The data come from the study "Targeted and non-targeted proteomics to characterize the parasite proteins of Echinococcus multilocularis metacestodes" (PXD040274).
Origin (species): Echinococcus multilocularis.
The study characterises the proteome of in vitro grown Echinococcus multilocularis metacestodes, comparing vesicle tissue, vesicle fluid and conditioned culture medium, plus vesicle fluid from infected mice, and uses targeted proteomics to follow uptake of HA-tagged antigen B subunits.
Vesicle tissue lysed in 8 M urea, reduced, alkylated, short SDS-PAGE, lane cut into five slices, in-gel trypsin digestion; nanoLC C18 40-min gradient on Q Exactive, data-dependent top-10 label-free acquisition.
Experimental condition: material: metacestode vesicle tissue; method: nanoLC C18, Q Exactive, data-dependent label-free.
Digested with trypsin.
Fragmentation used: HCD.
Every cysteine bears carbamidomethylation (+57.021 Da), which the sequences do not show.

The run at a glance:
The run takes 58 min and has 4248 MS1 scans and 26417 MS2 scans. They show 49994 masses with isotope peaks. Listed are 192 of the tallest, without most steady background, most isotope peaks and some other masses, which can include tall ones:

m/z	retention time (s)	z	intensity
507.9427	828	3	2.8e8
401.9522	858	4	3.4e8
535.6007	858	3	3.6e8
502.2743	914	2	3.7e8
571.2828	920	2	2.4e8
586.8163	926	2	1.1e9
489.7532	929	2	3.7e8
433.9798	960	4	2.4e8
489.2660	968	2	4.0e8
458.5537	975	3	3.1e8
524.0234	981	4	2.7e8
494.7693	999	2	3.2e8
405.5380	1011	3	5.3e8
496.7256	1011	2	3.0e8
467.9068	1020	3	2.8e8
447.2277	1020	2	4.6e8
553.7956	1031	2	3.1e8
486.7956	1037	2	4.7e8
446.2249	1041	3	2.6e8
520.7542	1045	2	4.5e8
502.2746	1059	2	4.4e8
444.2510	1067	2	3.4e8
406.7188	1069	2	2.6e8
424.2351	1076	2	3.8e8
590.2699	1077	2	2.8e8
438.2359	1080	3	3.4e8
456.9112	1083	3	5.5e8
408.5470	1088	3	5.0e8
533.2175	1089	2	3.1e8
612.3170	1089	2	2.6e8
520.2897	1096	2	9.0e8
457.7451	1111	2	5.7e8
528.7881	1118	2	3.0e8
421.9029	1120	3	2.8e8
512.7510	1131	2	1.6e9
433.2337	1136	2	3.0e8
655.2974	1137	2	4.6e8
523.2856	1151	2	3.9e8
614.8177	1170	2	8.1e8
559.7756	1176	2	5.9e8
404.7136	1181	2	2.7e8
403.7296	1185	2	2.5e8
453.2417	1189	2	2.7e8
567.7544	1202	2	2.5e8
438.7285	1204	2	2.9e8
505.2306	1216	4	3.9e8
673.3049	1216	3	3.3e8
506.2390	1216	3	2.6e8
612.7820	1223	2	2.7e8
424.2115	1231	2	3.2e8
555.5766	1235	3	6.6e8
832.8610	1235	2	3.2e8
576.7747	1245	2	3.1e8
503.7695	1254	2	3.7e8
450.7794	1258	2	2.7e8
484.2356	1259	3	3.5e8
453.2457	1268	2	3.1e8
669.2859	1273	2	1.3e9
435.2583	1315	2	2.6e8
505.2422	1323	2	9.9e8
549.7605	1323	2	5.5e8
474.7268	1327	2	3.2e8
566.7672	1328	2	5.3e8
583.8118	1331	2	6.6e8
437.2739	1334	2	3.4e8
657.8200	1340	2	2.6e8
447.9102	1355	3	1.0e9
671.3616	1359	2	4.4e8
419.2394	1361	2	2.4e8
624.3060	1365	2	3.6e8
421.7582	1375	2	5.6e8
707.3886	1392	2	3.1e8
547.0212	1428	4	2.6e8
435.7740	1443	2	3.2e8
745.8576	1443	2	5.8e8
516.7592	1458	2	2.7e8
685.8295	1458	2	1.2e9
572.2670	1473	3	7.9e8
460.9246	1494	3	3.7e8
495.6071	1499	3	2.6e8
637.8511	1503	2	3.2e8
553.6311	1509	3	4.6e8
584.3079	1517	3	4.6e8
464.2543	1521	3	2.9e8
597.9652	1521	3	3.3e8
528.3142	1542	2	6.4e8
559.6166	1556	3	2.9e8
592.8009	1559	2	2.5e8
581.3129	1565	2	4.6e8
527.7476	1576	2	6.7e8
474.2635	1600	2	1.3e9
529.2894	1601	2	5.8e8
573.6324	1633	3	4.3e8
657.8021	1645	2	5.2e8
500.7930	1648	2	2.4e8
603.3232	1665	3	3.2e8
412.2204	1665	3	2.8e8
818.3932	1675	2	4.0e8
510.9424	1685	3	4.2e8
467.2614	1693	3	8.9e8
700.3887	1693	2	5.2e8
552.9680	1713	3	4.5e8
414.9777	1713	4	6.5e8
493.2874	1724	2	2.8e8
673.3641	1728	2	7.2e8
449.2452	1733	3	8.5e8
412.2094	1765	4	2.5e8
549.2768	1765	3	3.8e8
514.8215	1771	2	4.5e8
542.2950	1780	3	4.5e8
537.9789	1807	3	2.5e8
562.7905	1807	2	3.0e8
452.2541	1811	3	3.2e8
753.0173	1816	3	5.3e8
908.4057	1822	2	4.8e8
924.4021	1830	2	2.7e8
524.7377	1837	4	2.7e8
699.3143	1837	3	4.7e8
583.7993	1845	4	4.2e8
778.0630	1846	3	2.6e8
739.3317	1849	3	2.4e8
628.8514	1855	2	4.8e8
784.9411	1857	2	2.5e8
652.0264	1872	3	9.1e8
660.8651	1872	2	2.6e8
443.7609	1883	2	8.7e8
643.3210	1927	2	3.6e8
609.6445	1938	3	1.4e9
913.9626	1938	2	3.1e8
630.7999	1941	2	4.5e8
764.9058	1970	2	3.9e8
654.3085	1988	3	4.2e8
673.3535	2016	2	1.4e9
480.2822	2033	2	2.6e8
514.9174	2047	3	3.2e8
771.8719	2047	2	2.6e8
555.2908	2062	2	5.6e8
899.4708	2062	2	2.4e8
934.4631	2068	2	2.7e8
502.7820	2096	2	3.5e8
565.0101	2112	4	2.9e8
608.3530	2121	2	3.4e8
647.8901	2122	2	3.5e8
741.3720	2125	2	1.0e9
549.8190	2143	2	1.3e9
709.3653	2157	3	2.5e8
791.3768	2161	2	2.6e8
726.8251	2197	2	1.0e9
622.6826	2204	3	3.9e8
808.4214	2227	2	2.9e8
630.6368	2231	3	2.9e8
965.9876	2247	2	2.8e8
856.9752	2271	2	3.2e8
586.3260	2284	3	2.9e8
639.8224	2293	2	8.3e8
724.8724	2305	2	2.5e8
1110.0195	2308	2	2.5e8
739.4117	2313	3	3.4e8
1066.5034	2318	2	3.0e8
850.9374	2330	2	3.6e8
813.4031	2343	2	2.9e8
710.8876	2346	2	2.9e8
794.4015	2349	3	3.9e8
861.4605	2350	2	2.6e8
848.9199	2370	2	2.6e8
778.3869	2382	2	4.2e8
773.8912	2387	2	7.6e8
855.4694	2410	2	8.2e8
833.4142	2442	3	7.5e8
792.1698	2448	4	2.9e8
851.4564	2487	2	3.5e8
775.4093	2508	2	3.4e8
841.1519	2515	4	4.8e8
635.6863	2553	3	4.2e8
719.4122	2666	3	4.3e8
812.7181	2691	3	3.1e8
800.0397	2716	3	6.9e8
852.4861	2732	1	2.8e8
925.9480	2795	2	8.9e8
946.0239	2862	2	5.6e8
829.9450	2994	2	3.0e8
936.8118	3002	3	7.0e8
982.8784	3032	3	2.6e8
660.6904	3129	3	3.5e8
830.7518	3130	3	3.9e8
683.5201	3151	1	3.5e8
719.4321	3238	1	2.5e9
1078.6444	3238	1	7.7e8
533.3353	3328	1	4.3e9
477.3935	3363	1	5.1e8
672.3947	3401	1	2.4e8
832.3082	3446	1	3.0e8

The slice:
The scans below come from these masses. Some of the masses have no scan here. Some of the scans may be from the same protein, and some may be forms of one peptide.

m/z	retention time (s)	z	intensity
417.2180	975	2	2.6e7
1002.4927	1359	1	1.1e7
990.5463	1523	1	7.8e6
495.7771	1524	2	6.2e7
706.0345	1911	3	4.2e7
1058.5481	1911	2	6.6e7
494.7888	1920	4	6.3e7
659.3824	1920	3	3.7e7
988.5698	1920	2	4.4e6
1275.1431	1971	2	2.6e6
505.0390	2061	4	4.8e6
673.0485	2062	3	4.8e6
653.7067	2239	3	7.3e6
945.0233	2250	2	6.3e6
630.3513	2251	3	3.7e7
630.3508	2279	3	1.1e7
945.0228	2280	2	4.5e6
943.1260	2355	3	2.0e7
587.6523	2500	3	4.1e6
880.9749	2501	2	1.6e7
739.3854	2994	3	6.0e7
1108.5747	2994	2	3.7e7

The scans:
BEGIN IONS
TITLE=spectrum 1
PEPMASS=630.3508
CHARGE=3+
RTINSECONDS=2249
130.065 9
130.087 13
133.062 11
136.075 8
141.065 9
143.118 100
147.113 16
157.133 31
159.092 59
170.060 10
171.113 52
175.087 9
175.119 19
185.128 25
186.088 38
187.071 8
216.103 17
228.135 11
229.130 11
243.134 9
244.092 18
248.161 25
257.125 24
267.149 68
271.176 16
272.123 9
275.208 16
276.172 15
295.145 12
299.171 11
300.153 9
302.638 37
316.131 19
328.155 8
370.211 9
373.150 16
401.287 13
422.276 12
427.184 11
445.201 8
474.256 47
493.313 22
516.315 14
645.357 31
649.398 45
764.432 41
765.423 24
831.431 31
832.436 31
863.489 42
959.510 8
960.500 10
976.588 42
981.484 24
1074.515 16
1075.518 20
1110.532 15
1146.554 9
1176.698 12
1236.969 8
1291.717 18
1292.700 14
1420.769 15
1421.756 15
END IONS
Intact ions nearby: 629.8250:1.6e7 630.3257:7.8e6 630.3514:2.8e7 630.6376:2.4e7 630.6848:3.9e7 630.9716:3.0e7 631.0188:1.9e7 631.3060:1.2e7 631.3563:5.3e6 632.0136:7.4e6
Explained peaks: 147.113 -> y1+ +K, 275.208 -> y2+ +K, 422.276 -> y3+ +F, 493.313 -> y4+ +A, 649.398 -> y6+ +GV, 764.432 -> y7+ +D, 976.588 -> y9+ +LV, 1176.698 -> y11+ +SL, 1291.717 -> y12+ +D, 1420.769 -> y13+ +E, 171.113 -> b2+ +VA, 228.135 -> b3+ +G, 130.087 -> y1-NH3+, 267.149 -> b4-H2O+, 143.118 -> a2+, 186.088 -> int. AGG, 257.125 -> int. AGGA, 272.123 -> int. VDG, 299.171 -> int. GGAL
Rank 1: VAGGALEDSLLVDGVAFKK 99%
Protein: T-complex protein 1 subunit eta (EmuJ_000576700, A0A068Y841)

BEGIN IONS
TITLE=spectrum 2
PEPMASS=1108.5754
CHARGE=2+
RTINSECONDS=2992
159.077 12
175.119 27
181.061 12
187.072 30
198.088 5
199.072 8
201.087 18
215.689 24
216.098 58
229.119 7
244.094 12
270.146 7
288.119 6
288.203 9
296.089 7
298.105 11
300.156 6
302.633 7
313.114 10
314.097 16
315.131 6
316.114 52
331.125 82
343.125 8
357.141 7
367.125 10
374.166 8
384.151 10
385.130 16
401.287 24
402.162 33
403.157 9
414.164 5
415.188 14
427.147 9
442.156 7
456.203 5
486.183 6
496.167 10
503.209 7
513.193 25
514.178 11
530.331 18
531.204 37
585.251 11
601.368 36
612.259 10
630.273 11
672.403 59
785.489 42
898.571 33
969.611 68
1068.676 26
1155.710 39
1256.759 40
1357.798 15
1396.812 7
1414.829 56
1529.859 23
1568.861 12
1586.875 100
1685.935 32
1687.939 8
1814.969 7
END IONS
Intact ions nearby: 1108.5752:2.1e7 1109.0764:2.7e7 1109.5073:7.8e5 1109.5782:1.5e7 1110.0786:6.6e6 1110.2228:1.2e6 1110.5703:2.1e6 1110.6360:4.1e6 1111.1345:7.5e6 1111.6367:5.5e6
Explained peaks: 175.119 -> y1+ +R, 288.203 -> y2+ +L, 401.287 -> y3+ +L, 530.331 -> y4+ +E, 601.368 -> y5+ +A, 672.403 -> y6+ +A, 785.489 -> y7+ +L, 898.571 -> y8+ +L, 969.611 -> y9+ +A, 1068.676 -> y10+ +V, 1155.710 -> y11+ +S, 1256.759 -> y12+ +T, 1357.798 -> y13+ +T, 1414.829 -> y14+ +G, 1529.859 -> y15+ +D, 1586.875 -> y16+ +G, 1685.935 -> y17+ +V, 216.098 -> b2+ +SQ, 331.125 -> b3+ +D, 402.162 -> b4+ +A, 531.204 -> b5+ +E, 630.273 -> b6+ +V, 1396.812 -> y14-H2O+, 1568.861 -> y16-H2O+, 198.088 -> b2-H2O+, 199.072 -> b2-NH3+, 313.114 -> b3-H2O+, 314.097 -> b3-NH3+, 384.151 -> b4-H2O+, 513.193 -> b5-H2O+, 514.178 -> b5-NH3+, 612.259 -> b6-H2O+, 374.166 -> a4+, 503.209 -> a5+, 159.077 -> int. GT, 187.072 -> int. DA, 201.087 -> int. AE, 229.119 -> int. EV, 244.094 -> int. QD, 298.105 -> int. DAE-H2O, 300.156 -> int. AEV, 315.131 -> int. QDA, 316.114 -> int. DAE
Rank 1: SQDAEVGDGTTSVALLAAELLR 99%
Protein: T-complex protein 1 subunit eta (EmuJ_000576700, A0A068Y841)

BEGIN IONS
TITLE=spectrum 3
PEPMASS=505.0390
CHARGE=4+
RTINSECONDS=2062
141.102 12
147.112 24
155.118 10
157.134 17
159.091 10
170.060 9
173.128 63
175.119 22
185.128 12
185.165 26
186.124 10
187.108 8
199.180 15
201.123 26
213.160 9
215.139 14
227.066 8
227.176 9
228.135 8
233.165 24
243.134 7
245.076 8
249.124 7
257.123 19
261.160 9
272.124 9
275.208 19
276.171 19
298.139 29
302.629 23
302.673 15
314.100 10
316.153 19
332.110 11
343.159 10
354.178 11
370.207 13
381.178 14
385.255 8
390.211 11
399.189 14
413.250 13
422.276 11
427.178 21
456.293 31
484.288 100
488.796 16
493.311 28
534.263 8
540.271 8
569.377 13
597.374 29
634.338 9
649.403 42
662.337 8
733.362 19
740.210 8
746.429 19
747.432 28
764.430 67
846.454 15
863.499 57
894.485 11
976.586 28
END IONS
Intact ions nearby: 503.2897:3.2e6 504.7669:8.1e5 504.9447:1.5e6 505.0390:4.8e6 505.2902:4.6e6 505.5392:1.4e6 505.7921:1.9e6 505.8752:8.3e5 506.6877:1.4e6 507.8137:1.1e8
Compared with scan 1, this peptide measures about 128.10 Da heavier. Recurring here: scan 1's y1+, y2+, y3+, y4+, y6+, y7+ and y9+.
Explained peaks: 147.112 -> y1+ +K, 275.208 -> y2+ +K, 422.276 -> y3+ +F, 493.311 -> y4+ +A, 649.403 -> y6+ +GV, 764.430 -> y7+ +D, 863.499 -> y8+ +V, 976.586 -> y9+ +L, 488.796 -> y9++, 413.250 -> b5+, 484.288 -> b6+ +A, 597.374 -> b7+ +L, 141.102 -> b3-H2O++, 385.255 -> a5+, 456.293 -> a6+, 569.377 -> a7+, 228.135 -> int. VAG, 257.123 -> int. AGGA, 272.124 -> int. VDG, 298.139 -> int. DSL-H2O, 314.100 -> int. EDS-H2O, 316.153 -> int. DSL, 332.110 -> int. EDS, 343.159 -> int. DGVA
Rank 1: KVAGGALEDSLLVDGVAFKK 99%
Protein: T-complex protein 1 subunit eta (EmuJ_000576700, A0A068Y841)

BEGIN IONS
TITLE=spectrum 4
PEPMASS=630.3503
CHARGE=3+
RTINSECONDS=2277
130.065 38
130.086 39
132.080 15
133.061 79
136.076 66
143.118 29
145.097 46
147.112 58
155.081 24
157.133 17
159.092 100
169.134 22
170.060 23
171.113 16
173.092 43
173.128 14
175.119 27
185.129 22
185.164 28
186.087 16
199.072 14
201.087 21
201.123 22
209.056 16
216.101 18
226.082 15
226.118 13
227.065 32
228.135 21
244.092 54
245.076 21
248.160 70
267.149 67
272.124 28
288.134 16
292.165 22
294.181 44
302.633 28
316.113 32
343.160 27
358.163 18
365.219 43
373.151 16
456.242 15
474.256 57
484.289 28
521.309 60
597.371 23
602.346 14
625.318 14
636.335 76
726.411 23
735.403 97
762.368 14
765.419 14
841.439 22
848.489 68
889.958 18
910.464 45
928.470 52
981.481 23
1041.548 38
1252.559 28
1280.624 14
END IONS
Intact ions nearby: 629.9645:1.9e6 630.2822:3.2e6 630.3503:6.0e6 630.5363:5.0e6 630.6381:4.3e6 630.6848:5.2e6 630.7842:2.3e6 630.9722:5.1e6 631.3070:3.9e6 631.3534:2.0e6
Against scan 3, the neutral mass is about 128.10 Da lighter. The peaks in common include scan 3's b6+, b7+ and y1+. Shifted by that mass: scan 3's y3+ to 294.181 (y2+ here), y4+ to 365.219 (y3+ here), y6+ to 521.309 (y5+ here), y7+ to 636.335 (y6+ here), y8+ to 735.403 (y7+ here).
Explained peaks: 147.112 -> y1+ +K, 294.181 -> y2+ +F, 365.219 -> y3+ +A, 521.309 -> y5+ +GV, 636.335 -> y6+ +D, 735.403 -> y7+ +V, 848.489 -> y8+ +L, 484.289 -> b6+, 597.371 -> b7+ +L, 726.411 -> b8+ +E, 841.439 -> b9+ +D, 928.470 -> b10+ +S, 1041.548 -> b11+ +L, 130.086 -> y1-NH3+, 910.464 -> b10-H2O+, 186.087 -> int. AGG, 228.135 -> int. VAG, 272.124 -> int. VDG, 343.160 -> int. DGVA, 358.163 -> int. LED
Rank 1: KVAGGALEDSLLVDGVAFK 99%
Protein: T-complex protein 1 subunit eta (EmuJ_000576700, A0A068Y841)

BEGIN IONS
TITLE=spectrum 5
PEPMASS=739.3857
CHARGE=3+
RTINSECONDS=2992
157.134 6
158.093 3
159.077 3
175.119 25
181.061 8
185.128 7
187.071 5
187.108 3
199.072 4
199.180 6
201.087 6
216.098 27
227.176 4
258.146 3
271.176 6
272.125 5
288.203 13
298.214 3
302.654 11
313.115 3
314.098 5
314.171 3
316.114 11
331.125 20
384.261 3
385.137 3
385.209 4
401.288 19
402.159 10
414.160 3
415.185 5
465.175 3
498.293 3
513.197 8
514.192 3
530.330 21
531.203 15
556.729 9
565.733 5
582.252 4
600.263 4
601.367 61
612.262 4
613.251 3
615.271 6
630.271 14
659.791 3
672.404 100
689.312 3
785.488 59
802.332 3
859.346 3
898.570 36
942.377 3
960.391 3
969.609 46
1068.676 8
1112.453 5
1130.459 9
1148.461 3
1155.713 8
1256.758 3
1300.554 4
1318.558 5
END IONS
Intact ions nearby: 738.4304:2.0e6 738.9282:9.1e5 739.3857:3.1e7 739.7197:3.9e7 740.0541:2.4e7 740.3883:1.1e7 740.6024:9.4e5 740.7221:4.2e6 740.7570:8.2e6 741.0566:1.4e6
The same neutral mass as scan 2, in a different charge state and at about the same time. The peaks in common include scan 2's y5+, y6+, y7+, y8+, y9+, y10+, y11+ and y12+.
Explained peaks: 175.119 -> y1+ +R, 288.203 -> y2+ +L, 401.288 -> y3+ +L, 530.330 -> y4+ +E, 601.367 -> y5+ +A, 672.404 -> y6+ +A, 785.488 -> y7+ +L, 898.570 -> y8+ +L, 969.609 -> y9+ +A, 1068.676 -> y10+ +V, 1155.713 -> y11+ +S, 1256.758 -> y12+ +T, 216.098 -> b2+ +SQ, 331.125 -> b3+ +D, 402.159 -> b4+ +A, 531.203 -> b5+ +E, 630.271 -> b6+ +V, 859.346 -> b9+ +GDG, 960.391 -> b10+ +T, 1148.461 -> b12+ +TS, 158.093 -> y1-NH3+, 271.176 -> y2-NH3+, 384.261 -> y3-NH3+, 199.072 -> b2-NH3+, 313.115 -> b3-H2O+, 314.098 -> b3-NH3+, 385.137 -> b4-NH3+, 513.197 -> b5-H2O+, 612.262 -> b6-H2O+, 613.251 -> b6-NH3+, 942.377 -> b10-H2O+, 1130.459 -> b12-H2O+, 1300.554 -> b14-H2O+, 157.134 -> int. AL-CO, 159.077 -> int. GT, 185.128 -> int. AL, 187.071 -> int. DA, 187.108 -> int. SV, 199.180 -> int. LL-CO, 201.087 -> int. AE, 227.176 -> int. LL, 258.146 -> int. SVA, 272.125 -> int. VGD, 298.214 -> int. ALL, 314.171 -> int. AEL, 316.114 -> int. DAE, 385.209 -> int. LAAE, 415.185 -> int. DAEV
Rank 1: SQDAEVGDGTTSVALLAAELLR 99%
Protein: T-complex protein 1 subunit eta (EmuJ_000576700, A0A068Y841)

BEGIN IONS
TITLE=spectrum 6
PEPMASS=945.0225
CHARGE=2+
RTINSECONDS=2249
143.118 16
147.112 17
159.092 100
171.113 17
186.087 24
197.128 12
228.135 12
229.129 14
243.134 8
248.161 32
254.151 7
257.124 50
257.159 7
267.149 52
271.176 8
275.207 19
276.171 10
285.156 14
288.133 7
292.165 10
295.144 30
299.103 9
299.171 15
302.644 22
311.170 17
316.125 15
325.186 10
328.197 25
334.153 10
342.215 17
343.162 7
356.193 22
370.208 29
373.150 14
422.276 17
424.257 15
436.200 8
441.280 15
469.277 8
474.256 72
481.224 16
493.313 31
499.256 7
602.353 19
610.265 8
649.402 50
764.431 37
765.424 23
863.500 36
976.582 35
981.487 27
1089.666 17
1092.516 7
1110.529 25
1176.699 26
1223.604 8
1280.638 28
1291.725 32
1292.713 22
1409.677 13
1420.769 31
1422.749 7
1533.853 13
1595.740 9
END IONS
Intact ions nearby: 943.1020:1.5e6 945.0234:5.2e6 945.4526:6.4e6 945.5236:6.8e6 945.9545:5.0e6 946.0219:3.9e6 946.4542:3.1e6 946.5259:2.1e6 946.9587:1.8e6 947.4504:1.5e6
The same neutral mass as scan 1, at another charge and at about the same time. Shared peaks include scan 1's y3+, y4+, y6+, y7+, y9+, y11+, y12+ and y13+.
Explained peaks: 147.112 -> y1+ +K, 275.207 -> y2+ +K, 422.276 -> y3+ +F, 493.313 -> y4+ +A, 649.402 -> y6+ +GV, 764.431 -> y7+ +D, 863.500 -> y8+ +V, 976.582 -> y9+ +L, 1089.666 -> y10+ +L, 1176.699 -> y11+ +S, 1291.725 -> y12+ +D, 1420.769 -> y13+ +E, 1533.853 -> y14+ +L, 171.113 -> b2+ +VA, 228.135 -> b3+ +G, 285.156 -> b4+ +G, 356.193 -> b5+ +A, 469.277 -> b6+ +L, 143.118 -> a2+, 257.159 -> a4+, 328.197 -> a5+, 441.280 -> a6+, 186.087 -> int. AGG, 257.124 -> int. AGGA, 299.171 -> int. GGAL, 343.162 -> int. DGVA
Rank 1: VAGGALEDSLLVDGVAFKK 99%
Protein: T-complex protein 1 subunit eta (EmuJ_000576700, A0A068Y841)
Likely interfering peptide: FFWEGLESEYKPETK/2 at m/z 945.45, with 248.161 -> y2+, 295.144 -> b2+, 474.256 -> y4+, 481.224 -> b3+, 602.353 -> y5+, 610.265 -> b4+, 981.487 -> y8+, 1110.529 -> y9+, 1280.638 -> y11+, 1409.677 -> y12+

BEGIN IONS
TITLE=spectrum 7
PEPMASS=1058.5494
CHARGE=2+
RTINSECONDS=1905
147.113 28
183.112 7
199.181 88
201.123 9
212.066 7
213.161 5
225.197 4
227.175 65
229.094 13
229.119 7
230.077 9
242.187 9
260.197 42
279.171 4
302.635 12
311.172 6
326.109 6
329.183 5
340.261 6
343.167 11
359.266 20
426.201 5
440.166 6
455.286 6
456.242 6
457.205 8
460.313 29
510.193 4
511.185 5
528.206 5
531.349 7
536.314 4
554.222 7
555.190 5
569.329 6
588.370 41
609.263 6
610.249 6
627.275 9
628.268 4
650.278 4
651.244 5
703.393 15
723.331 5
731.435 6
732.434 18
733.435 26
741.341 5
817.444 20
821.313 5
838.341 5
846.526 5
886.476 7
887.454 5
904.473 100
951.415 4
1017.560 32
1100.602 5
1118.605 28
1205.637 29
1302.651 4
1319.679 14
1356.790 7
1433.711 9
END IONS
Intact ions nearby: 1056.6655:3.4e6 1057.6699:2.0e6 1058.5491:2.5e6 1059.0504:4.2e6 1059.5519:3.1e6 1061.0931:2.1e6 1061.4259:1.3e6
Explained peaks: 147.113 -> y1+ +K, 260.197 -> y2+ +L, 359.266 -> y3+ +V, 460.313 -> y4+ +T, 531.349 -> y5+ +A, 588.370 -> y6+ +G, 703.393 -> y7+ +D, 817.444 -> y8+ +N, 904.473 -> y9+ +S, 1017.560 -> y10+ +I, 1118.605 -> y11+ +T, 1205.637 -> y12+ +S, 1319.679 -> y13+ +N, 1433.711 -> y14+ +N, 227.175 -> b2+ +LI, 340.261 -> b3+ +L, 455.286 -> b4+ +D, 569.329 -> b5+ +N, 242.187 -> y2-H2O+, 887.454 -> y9-NH3+, 1100.602 -> y11-H2O+, 1302.651 -> y13-NH3+, 199.181 -> a2+, 183.112 -> int. IS-H2O, 201.123 -> int. IS, 213.161 -> int. VL, 229.094 -> int. NN, 229.119 -> int. LD, 230.077 -> int. DN, 329.183 -> int. GATV, 456.242 -> int. ILDN, 457.205 -> int. LDNN
Rank 1: LILDNNNNSTISNDGATVLK 99%
Protein: T-complex protein 1 subunit eta (EmuJ_000576700, A0A068Y841)

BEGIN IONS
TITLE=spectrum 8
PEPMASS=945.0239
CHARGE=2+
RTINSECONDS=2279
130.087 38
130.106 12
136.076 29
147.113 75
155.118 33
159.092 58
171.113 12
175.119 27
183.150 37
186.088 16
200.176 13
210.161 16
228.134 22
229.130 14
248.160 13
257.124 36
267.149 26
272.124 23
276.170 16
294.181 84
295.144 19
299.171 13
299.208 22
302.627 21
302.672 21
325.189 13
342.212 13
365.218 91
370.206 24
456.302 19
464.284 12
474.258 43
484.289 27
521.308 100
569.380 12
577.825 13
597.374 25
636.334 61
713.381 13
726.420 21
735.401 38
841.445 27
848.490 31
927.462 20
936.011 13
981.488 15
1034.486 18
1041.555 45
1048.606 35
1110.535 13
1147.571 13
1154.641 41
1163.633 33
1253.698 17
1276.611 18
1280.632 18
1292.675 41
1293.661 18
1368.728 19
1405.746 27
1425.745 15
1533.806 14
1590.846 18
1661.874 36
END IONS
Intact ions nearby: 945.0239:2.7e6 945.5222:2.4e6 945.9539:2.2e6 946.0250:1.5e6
The same neutral mass as scan 4, in a different charge state and at about the same time. The peaks in common include that scan's b11+, y1+, y2+, y3+, y5+, y6+, y7+ and y8+.
Explained peaks: 147.113 -> y1+ +K, 294.181 -> y2+ +F, 365.218 -> y3+ +A, 464.284 -> y4+ +V, 521.308 -> y5+ +G, 636.334 -> y6+ +D, 735.401 -> y7+ +V, 848.490 -> y8+ +L, 1048.606 -> y10+ +SL, 1163.633 -> y11+ +D, 1292.675 -> y12+ +E, 1405.746 -> y13+ +L, 1533.806 -> y15+ +GA, 1590.846 -> y16+ +G, 1661.874 -> y17+ +A, 299.208 -> b3+ +KVA, 484.289 -> b6+ +GGA, 597.374 -> b7+ +L, 726.420 -> b8+ +E, 841.445 -> b9+ +D, 1041.555 -> b11+ +SL, 1154.641 -> b12+ +L, 577.825 -> b12++, 1253.698 -> b13+ +V, 1368.728 -> b14+ +D, 1425.745 -> b15+ +G, 713.381 -> b15++, 130.087 -> y1-NH3+, 276.170 -> y2-H2O+, 210.161 -> b2-H2O+, 200.176 -> a2+, 569.380 -> a7+, 936.011 -> parent-H2O++, 171.113 -> int. VA, 186.088 -> int. AGG, 228.134 -> int. VAG, 257.124 -> int. AGGA, 272.124 -> int. VDG, 299.171 -> int. GGAL
Rank 1: KVAGGALEDSLLVDGVAFK 99%
Protein: T-complex protein 1 subunit eta (EmuJ_000576700, A0A068Y841)
Likely interfering peptide: FFWEGLESEYKPETK/2 at m/z 945.45, with 248.160 -> y2+, 295.144 -> b2+, 474.258 -> y4+, 981.488 -> y8+, 1110.535 -> y9+, 1280.632 -> y11+

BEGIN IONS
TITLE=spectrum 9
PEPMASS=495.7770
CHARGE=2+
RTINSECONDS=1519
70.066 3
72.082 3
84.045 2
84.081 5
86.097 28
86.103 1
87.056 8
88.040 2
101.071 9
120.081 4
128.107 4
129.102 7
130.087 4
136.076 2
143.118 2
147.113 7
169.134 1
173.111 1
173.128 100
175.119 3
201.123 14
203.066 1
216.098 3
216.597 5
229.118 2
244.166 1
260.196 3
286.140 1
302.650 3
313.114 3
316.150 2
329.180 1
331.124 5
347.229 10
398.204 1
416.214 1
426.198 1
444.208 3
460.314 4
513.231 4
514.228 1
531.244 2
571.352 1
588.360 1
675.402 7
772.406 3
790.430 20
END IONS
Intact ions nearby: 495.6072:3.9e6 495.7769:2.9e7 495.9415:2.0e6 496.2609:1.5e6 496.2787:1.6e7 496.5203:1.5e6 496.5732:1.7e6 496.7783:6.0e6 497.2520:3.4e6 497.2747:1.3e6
Explained peaks: 147.113 -> y1+ +K, 260.196 -> y2+ +L, 347.229 -> y3+ +S, 460.314 -> y4+ +L, 675.402 -> y6+ +SQ, 790.430 -> y7+ +D, 201.123 -> b2+ +SL, 316.150 -> b3+ +D, 531.244 -> b5+ +SQ, 129.102 -> y1-H2O+, 130.087 -> y1-NH3+, 513.231 -> b5-H2O+, 173.128 -> a2+, 203.066 -> int. DS, 216.098 -> int. SQ, 229.118 -> int. LD, 313.114 -> int. DSQ-H2O, 329.180 -> int. SQL, 331.124 -> int. DSQ, 416.214 -> int. SQLS, 444.208 -> int. LDSQ, 84.045 -> immonium Q-NH3, 84.081 -> immonium K-NH3, 86.097 -> immonium L/I, 88.040 -> immonium D, 101.071 -> immonium Q
Rank 1: SLDSQLSLK 99%
Protein: T-complex protein 1 subunit eta (EmuJ_000576700, A0A068Y841)

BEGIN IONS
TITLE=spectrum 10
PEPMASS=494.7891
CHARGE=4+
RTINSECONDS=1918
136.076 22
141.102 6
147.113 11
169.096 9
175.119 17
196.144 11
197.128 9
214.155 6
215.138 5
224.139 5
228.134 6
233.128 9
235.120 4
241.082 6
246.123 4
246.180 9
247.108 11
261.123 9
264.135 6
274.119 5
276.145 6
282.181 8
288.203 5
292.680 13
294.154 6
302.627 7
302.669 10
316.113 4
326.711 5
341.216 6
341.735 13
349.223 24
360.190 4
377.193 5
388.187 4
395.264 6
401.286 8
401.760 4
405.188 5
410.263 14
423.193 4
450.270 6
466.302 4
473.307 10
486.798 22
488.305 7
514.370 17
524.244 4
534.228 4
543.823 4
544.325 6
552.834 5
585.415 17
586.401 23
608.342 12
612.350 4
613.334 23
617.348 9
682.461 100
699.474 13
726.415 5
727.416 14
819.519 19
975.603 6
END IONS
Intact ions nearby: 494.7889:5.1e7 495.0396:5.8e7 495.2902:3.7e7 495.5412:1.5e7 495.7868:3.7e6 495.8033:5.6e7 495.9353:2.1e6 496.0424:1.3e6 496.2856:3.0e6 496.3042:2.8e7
Explained peaks: 175.119 -> y1+ +R, 288.203 -> y2+ +I, 401.286 -> y3+ +I, 514.370 -> y4+ +I, 585.415 -> y5+ +A, 682.461 -> y6+ +P, 341.735 -> y6++, 819.519 -> y7+ +H, 410.263 -> y7++, 975.603 -> y9+ +GV, 488.305 -> y9++, 552.834 -> y10++ +E, 617.348 -> y11++ +E, 543.823 -> y10-H2O++, 608.342 -> y11-H2O++, 224.139 -> b2-H2O+, 450.270 -> b4-NH3+, 612.350 -> b5-H2O+, 613.334 -> b5-NH3+, 726.415 -> b6-NH3+, 214.155 -> a2+, 141.102 -> int. PA-CO, 169.096 -> int. PA, 233.128 -> int. PY-CO, 235.120 -> int. HP, 261.123 -> int. PY, 282.181 -> int. PAI, 294.154 -> int. GVH, 316.113 -> int. EEG, 395.264 -> int. PAII, 136.076 -> immonium Y, 544.325 -> y10-H2O++ iso1
Rank 1: QIKPYLEEGVHPAIIIR 99%
Protein: T-complex protein 1 subunit eta (EmuJ_000576700, A0A068Y841)

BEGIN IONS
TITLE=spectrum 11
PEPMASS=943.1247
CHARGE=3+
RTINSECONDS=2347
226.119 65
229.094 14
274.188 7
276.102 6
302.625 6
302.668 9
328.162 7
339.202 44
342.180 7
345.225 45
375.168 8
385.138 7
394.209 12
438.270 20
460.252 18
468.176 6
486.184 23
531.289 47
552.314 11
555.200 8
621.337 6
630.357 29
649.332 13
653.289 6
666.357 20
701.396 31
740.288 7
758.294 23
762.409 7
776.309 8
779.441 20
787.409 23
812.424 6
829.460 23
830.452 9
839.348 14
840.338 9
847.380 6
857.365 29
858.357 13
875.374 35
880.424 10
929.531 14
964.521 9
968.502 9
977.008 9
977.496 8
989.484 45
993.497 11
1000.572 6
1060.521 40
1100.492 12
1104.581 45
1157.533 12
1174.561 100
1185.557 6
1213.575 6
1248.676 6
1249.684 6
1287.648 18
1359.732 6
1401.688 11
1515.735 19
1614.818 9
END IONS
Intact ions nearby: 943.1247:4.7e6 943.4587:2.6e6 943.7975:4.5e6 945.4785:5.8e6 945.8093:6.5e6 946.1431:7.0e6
Explained peaks: 274.188 -> y2+ +VR, 345.225 -> y3+ +A, 460.252 -> y4+ +D, 531.289 -> y5+ +A, 630.357 -> y6+ +V, 701.396 -> y7+ +A, 829.460 -> y8+ +Q, 989.484 -> y9+ +C, 1060.521 -> y10+ +A, 1174.561 -> y11+ +N, 1287.648 -> y12+ +I, 1401.688 -> y13+ +N, 1515.735 -> y14+ +N, 977.008 -> y18++, 776.309 -> b8+, 875.374 -> b9+ +V, 1100.492 -> b11+ +PQ, 1213.575 -> b12+ +I, 812.424 -> y8-NH3+, 1157.533 -> y11-NH3+, 385.138 -> b4-H2O+, 486.184 -> b5-H2O+, 758.294 -> b8-H2O+, 857.365 -> b9-H2O+, 858.357 -> b9-NH3+, 847.380 -> a9+, 226.119 -> int. PQ, 229.094 -> int. NN, 328.162 -> int. VNN, 339.202 -> int. PQI, 342.180 -> int. NNI, 438.270 -> int. VPQI, 552.314 -> int. PQIVN, 666.357 -> int. PQIVNN
Rank 1: EGTDTSQGVPQIVNNINACQAVADAVR 99%
Protein: T-complex protein 1 subunit eta (EmuJ_000576700, A0A068Y841)

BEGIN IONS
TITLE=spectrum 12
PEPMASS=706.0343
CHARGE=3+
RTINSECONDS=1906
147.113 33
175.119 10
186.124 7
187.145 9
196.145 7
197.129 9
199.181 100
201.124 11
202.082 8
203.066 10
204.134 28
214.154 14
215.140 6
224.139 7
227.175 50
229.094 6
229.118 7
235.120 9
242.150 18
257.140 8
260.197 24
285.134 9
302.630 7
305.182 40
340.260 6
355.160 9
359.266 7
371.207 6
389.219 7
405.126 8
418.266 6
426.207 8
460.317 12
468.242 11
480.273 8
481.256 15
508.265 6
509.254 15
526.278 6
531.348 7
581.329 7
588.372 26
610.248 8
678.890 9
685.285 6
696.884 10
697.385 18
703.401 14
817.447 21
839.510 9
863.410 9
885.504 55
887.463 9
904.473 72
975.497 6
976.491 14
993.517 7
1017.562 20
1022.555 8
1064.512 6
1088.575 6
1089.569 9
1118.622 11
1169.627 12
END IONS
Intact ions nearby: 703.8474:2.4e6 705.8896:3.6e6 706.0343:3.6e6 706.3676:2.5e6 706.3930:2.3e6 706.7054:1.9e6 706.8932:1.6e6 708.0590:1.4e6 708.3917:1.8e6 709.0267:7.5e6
Same neutral mass as scan 7, at another charge and at about the same time. Recurring here: that scan's y3+, y4+, y5+, y6+, y7+, y8+, y9+ and y10+.
Explained peaks: 147.113 -> y1+ +K, 260.197 -> y2+ +L, 359.266 -> y3+ +V, 460.317 -> y4+ +T, 531.348 -> y5+ +A, 588.372 -> y6+ +G, 703.401 -> y7+ +D, 817.447 -> y8+ +N, 904.473 -> y9+ +S, 1017.562 -> y10+ +I, 227.175 -> b2+ +LI, 340.260 -> b3+ +L, 199.181 -> a2+, 187.145 -> int. TI-CO, 197.129 -> int. TI-H2O, 201.124 -> int. IS, 202.082 -> int. NS, 215.140 -> int. TI, 229.094 -> int. NN, 229.118 -> int. LD
Rank 1: LILDNNNNSTISNDGATVLK 99%
Protein: T-complex protein 1 subunit eta (EmuJ_000576700, A0A068Y841)
Likely interfering peptide: QLFHPEQLITGK/2 at m/z 705.89, with 204.134 -> y2+, 242.150 -> b2+, 305.182 -> y3+, 389.219 -> b3+, 418.266 -> y4+, 526.278 -> b4+, 885.504 -> y8+, 993.517 -> b8+, 1169.627 -> y10+

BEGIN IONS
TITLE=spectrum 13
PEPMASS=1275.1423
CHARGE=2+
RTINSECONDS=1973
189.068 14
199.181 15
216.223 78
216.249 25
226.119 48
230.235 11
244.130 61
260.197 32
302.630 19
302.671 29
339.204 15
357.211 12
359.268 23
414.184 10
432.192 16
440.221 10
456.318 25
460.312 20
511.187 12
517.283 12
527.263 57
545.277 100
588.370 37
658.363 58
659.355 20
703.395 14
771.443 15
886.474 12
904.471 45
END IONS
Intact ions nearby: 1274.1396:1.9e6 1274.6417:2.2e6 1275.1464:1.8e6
Explained peaks: 260.197 -> y2+ +LK, 359.268 -> y3+ +V, 460.312 -> y4+ +T, 588.370 -> y6+ +GA, 703.395 -> y7+ +D, 904.471 -> y9+ +SN, 189.068 -> b2+ +GM, 432.192 -> b4+ +DK, 545.277 -> b5+ +L, 658.363 -> b6+ +I, 771.443 -> b7+ +L, 886.474 -> b8+ +D, 414.184 -> b4-H2O+, 527.263 -> b5-H2O+, 517.283 -> a5+, 244.130 -> int. DK, 357.211 -> int. DKL
Rank 1: GMDKLILDNNNNSTISNDGATVLK picked at isotope +2 95%
Protein: T-complex protein 1 subunit eta (EmuJ_000576700, A0A068Y841)

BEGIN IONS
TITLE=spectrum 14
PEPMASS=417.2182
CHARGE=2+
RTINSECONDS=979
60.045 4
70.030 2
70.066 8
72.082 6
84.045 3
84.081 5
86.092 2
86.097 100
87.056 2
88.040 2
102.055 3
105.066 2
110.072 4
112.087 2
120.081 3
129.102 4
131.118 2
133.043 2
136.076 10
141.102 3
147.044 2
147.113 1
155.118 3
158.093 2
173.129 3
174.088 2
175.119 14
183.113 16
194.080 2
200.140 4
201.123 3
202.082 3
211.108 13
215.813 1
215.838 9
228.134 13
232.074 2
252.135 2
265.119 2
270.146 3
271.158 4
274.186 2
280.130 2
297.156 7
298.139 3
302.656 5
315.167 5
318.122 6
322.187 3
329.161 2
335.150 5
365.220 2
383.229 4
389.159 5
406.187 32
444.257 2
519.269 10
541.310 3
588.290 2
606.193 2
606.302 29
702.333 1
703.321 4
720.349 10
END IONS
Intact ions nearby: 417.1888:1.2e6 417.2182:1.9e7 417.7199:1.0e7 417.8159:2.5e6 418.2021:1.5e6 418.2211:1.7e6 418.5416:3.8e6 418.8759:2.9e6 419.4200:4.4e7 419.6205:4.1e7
Explained peaks: 175.119 -> y1+ +R, 335.150 -> y2+ +C, 406.187 -> y3+ +A, 519.269 -> y4+ +L, 606.302 -> y5+ +S, 720.349 -> y6+ +N, 228.134 -> b2+ +LN, 315.167 -> b3+ +S, 158.093 -> y1-NH3+, 318.122 -> y2-NH3+, 389.159 -> y3-NH3+, 588.290 -> y5-H2O+, 702.333 -> y6-H2O+, 703.321 -> y6-NH3+, 211.108 -> b2-NH3+, 297.156 -> b3-H2O+, 298.139 -> b3-NH3+, 200.140 -> a2+, 173.129 -> int. SL-CO, 174.088 -> int. NS-CO, 183.113 -> int. SL-H2O, 201.123 -> int. SL, 202.082 -> int. NS, 232.074 -> int. AC, 60.045 -> immonium S, 86.097 -> immonium L/I, 87.056 -> immonium N, 112.087 -> immonium R-NH3, 133.043 -> immonium C(cam)
Rank 1: LNSLACR 99%
Protein: T-complex protein 1 subunit eta (EmuJ_000576700, A0A068Y841)

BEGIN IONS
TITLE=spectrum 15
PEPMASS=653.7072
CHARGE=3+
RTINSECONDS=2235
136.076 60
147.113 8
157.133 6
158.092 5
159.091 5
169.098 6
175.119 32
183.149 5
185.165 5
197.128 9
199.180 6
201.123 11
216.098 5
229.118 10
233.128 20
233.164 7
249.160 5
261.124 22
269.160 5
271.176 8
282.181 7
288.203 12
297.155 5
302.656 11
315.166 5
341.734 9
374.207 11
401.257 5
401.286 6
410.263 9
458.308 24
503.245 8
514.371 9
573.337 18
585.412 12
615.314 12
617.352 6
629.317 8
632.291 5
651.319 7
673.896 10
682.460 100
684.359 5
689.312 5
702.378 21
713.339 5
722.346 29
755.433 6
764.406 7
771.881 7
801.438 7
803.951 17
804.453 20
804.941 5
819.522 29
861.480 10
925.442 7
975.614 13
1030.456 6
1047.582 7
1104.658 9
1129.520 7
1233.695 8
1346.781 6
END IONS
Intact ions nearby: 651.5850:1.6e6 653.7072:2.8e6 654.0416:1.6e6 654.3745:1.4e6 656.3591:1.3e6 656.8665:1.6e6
Relative to scan 10, this peptide measures about 17.03 Da lighter. Shared peaks include that scan's y4+, y5+, y6+, y6++, y7+, y7++, y9+ and y11++.
Explained peaks: 175.119 -> y1+ +R, 288.203 -> y2+ +I, 401.286 -> y3+ +I, 514.371 -> y4+ +I, 585.412 -> y5+ +A, 682.460 -> y6+ +P, 341.734 -> y6++, 819.522 -> y7+ +H, 410.263 -> y7++, 975.614 -> y9+ +GV, 1104.658 -> y10+ +E, 1233.695 -> y11+ +E, 617.352 -> y11++, 1346.781 -> y12+ +L, 673.896 -> y12++, 755.433 -> y13++ +Y, 803.951 -> y14++ +P, 158.092 -> y1-NH3+, 271.176 -> y2-NH3+, 197.128 -> a2+, 169.098 -> int. PA, 233.128 -> int. PY-CO, 261.124 -> int. PY, 282.181 -> int. PAI, 374.207 -> int. PYL, 632.291 -> int. PYLEE, 689.312 -> int. PYLEEG, 136.076 -> immonium Y, 804.453 -> y14++ iso1
Rank 1: [Gln->pyro-Glu]-QIKPYLEEGVHPAIIIR 99%
Protein: T-complex protein 1 subunit eta (EmuJ_000576700, A0A068Y841)

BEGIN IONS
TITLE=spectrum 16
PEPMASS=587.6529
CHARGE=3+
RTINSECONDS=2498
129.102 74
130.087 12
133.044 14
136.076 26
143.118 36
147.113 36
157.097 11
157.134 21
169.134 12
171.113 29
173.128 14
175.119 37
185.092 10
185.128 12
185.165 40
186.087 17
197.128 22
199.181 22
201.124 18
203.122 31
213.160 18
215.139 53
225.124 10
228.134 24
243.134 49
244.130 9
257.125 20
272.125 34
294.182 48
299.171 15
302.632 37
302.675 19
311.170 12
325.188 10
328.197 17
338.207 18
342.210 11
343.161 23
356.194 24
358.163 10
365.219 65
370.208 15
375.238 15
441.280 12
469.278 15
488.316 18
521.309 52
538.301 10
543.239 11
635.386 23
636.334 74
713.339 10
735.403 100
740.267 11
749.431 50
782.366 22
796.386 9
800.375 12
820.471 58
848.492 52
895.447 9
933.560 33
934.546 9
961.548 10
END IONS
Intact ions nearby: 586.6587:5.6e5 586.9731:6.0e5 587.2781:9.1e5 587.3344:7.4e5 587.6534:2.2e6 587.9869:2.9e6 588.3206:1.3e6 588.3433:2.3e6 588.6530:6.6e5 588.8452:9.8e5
Relative to scan 4, the neutral mass is about 128.09 Da lighter. Recurring here: scan 4's y1+, y2+, y3+, y5+, y6+, y7+ and y8+. Shifted by that mass: that scan's b6+ to 356.194 (b5+ here), b7+ to 469.278 (b6+ here), b10+ to 800.375 (b9+ here).
Explained peaks: 147.113 -> y1+ +K, 294.182 -> y2+ +F, 365.219 -> y3+ +A, 521.309 -> y5+ +GV, 636.334 -> y6+ +D, 735.403 -> y7+ +V, 848.492 -> y8+ +L, 171.113 -> b2+ +VA, 228.134 -> b3+ +G, 356.194 -> b5+ +GA, 469.278 -> b6+ +L, 800.375 -> b9+ +EDS, 129.102 -> y1-H2O+, 130.087 -> y1-NH3+, 782.366 -> b9-H2O+, 895.447 -> b10-H2O+, 143.118 -> a2+, 328.197 -> a5+, 441.280 -> a6+, 186.087 -> int. AGG, 257.125 -> int. AGGA, 272.125 -> int. VDG, 299.171 -> int. GGAL, 343.161 -> int. DGVA, 358.163 -> int. LED
Rank 1: VAGGALEDSLLVDGVAFK 99%
Protein: T-complex protein 1 subunit eta (EmuJ_000576700, A0A068Y841)
Likely interfering peptide: ELLANFISLR/2 at m/z 588.34, with 175.119 -> y1+, 243.134 -> b2+, 375.238 -> y3+, 488.316 -> y4+, 635.386 -> y5+, 749.431 -> y6+, 820.471 -> y7+

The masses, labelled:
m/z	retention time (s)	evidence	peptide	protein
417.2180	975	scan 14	LNSLACR	T-complex protein 1 subunit eta (A0A068Y841)
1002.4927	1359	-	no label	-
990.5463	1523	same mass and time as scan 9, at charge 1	SLDSQLSLK	T-complex protein 1 subunit eta (A0A068Y841)
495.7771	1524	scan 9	SLDSQLSLK	T-complex protein 1 subunit eta (A0A068Y841)
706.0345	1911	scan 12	LILDNNNNSTISNDGATVLK	T-complex protein 1 subunit eta (A0A068Y841)
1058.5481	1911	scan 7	LILDNNNNSTISNDGATVLK	T-complex protein 1 subunit eta (A0A068Y841)
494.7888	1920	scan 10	QIKPYLEEGVHPAIIIR	T-complex protein 1 subunit eta (A0A068Y841)
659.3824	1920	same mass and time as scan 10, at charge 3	QIKPYLEEGVHPAIIIR	T-complex protein 1 subunit eta (A0A068Y841)
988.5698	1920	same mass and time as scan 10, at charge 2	QIKPYLEEGVHPAIIIR	T-complex protein 1 subunit eta (A0A068Y841)
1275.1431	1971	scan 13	GMDKLILDNNNNSTISNDGATVLK picked at isotope +2	T-complex protein 1 subunit eta (A0A068Y841)
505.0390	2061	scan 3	KVAGGALEDSLLVDGVAFKK	T-complex protein 1 subunit eta (A0A068Y841)
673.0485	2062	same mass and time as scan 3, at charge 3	KVAGGALEDSLLVDGVAFKK	T-complex protein 1 subunit eta (A0A068Y841)
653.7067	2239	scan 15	[Gln->pyro-Glu]-QIKPYLEEGVHPAIIIR	T-complex protein 1 subunit eta (A0A068Y841)
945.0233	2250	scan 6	VAGGALEDSLLVDGVAFKK	T-complex protein 1 subunit eta (A0A068Y841)
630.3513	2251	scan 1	VAGGALEDSLLVDGVAFKK	T-complex protein 1 subunit eta (A0A068Y841)
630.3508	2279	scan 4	KVAGGALEDSLLVDGVAFK	T-complex protein 1 subunit eta (A0A068Y841)
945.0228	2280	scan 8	KVAGGALEDSLLVDGVAFK	T-complex protein 1 subunit eta (A0A068Y841)
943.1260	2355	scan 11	EGTDTSQGVPQIVNNINACQAVADAVR	T-complex protein 1 subunit eta (A0A068Y841)
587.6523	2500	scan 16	VAGGALEDSLLVDGVAFK	T-complex protein 1 subunit eta (A0A068Y841)
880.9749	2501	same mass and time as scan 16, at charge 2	VAGGALEDSLLVDGVAFK	T-complex protein 1 subunit eta (A0A068Y841)
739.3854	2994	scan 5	SQDAEVGDGTTSVALLAAELLR	T-complex protein 1 subunit eta (A0A068Y841)
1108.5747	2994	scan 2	SQDAEVGDGTTSVALLAAELLR	T-complex protein 1 subunit eta (A0A068Y841)

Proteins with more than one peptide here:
- Scans 1, 2, 3, 4, 5, 6, 7, 8, 9, 10, 11, 12, 13, 14, 15 and 16: 11 peptides of T-complex protein 1 subunit eta (EmuJ_000576700, A0A068Y841). These scans cover residues 11-37, 44-67, 85-123, 136-142, 185-193 and 199-218 of its 550 residues.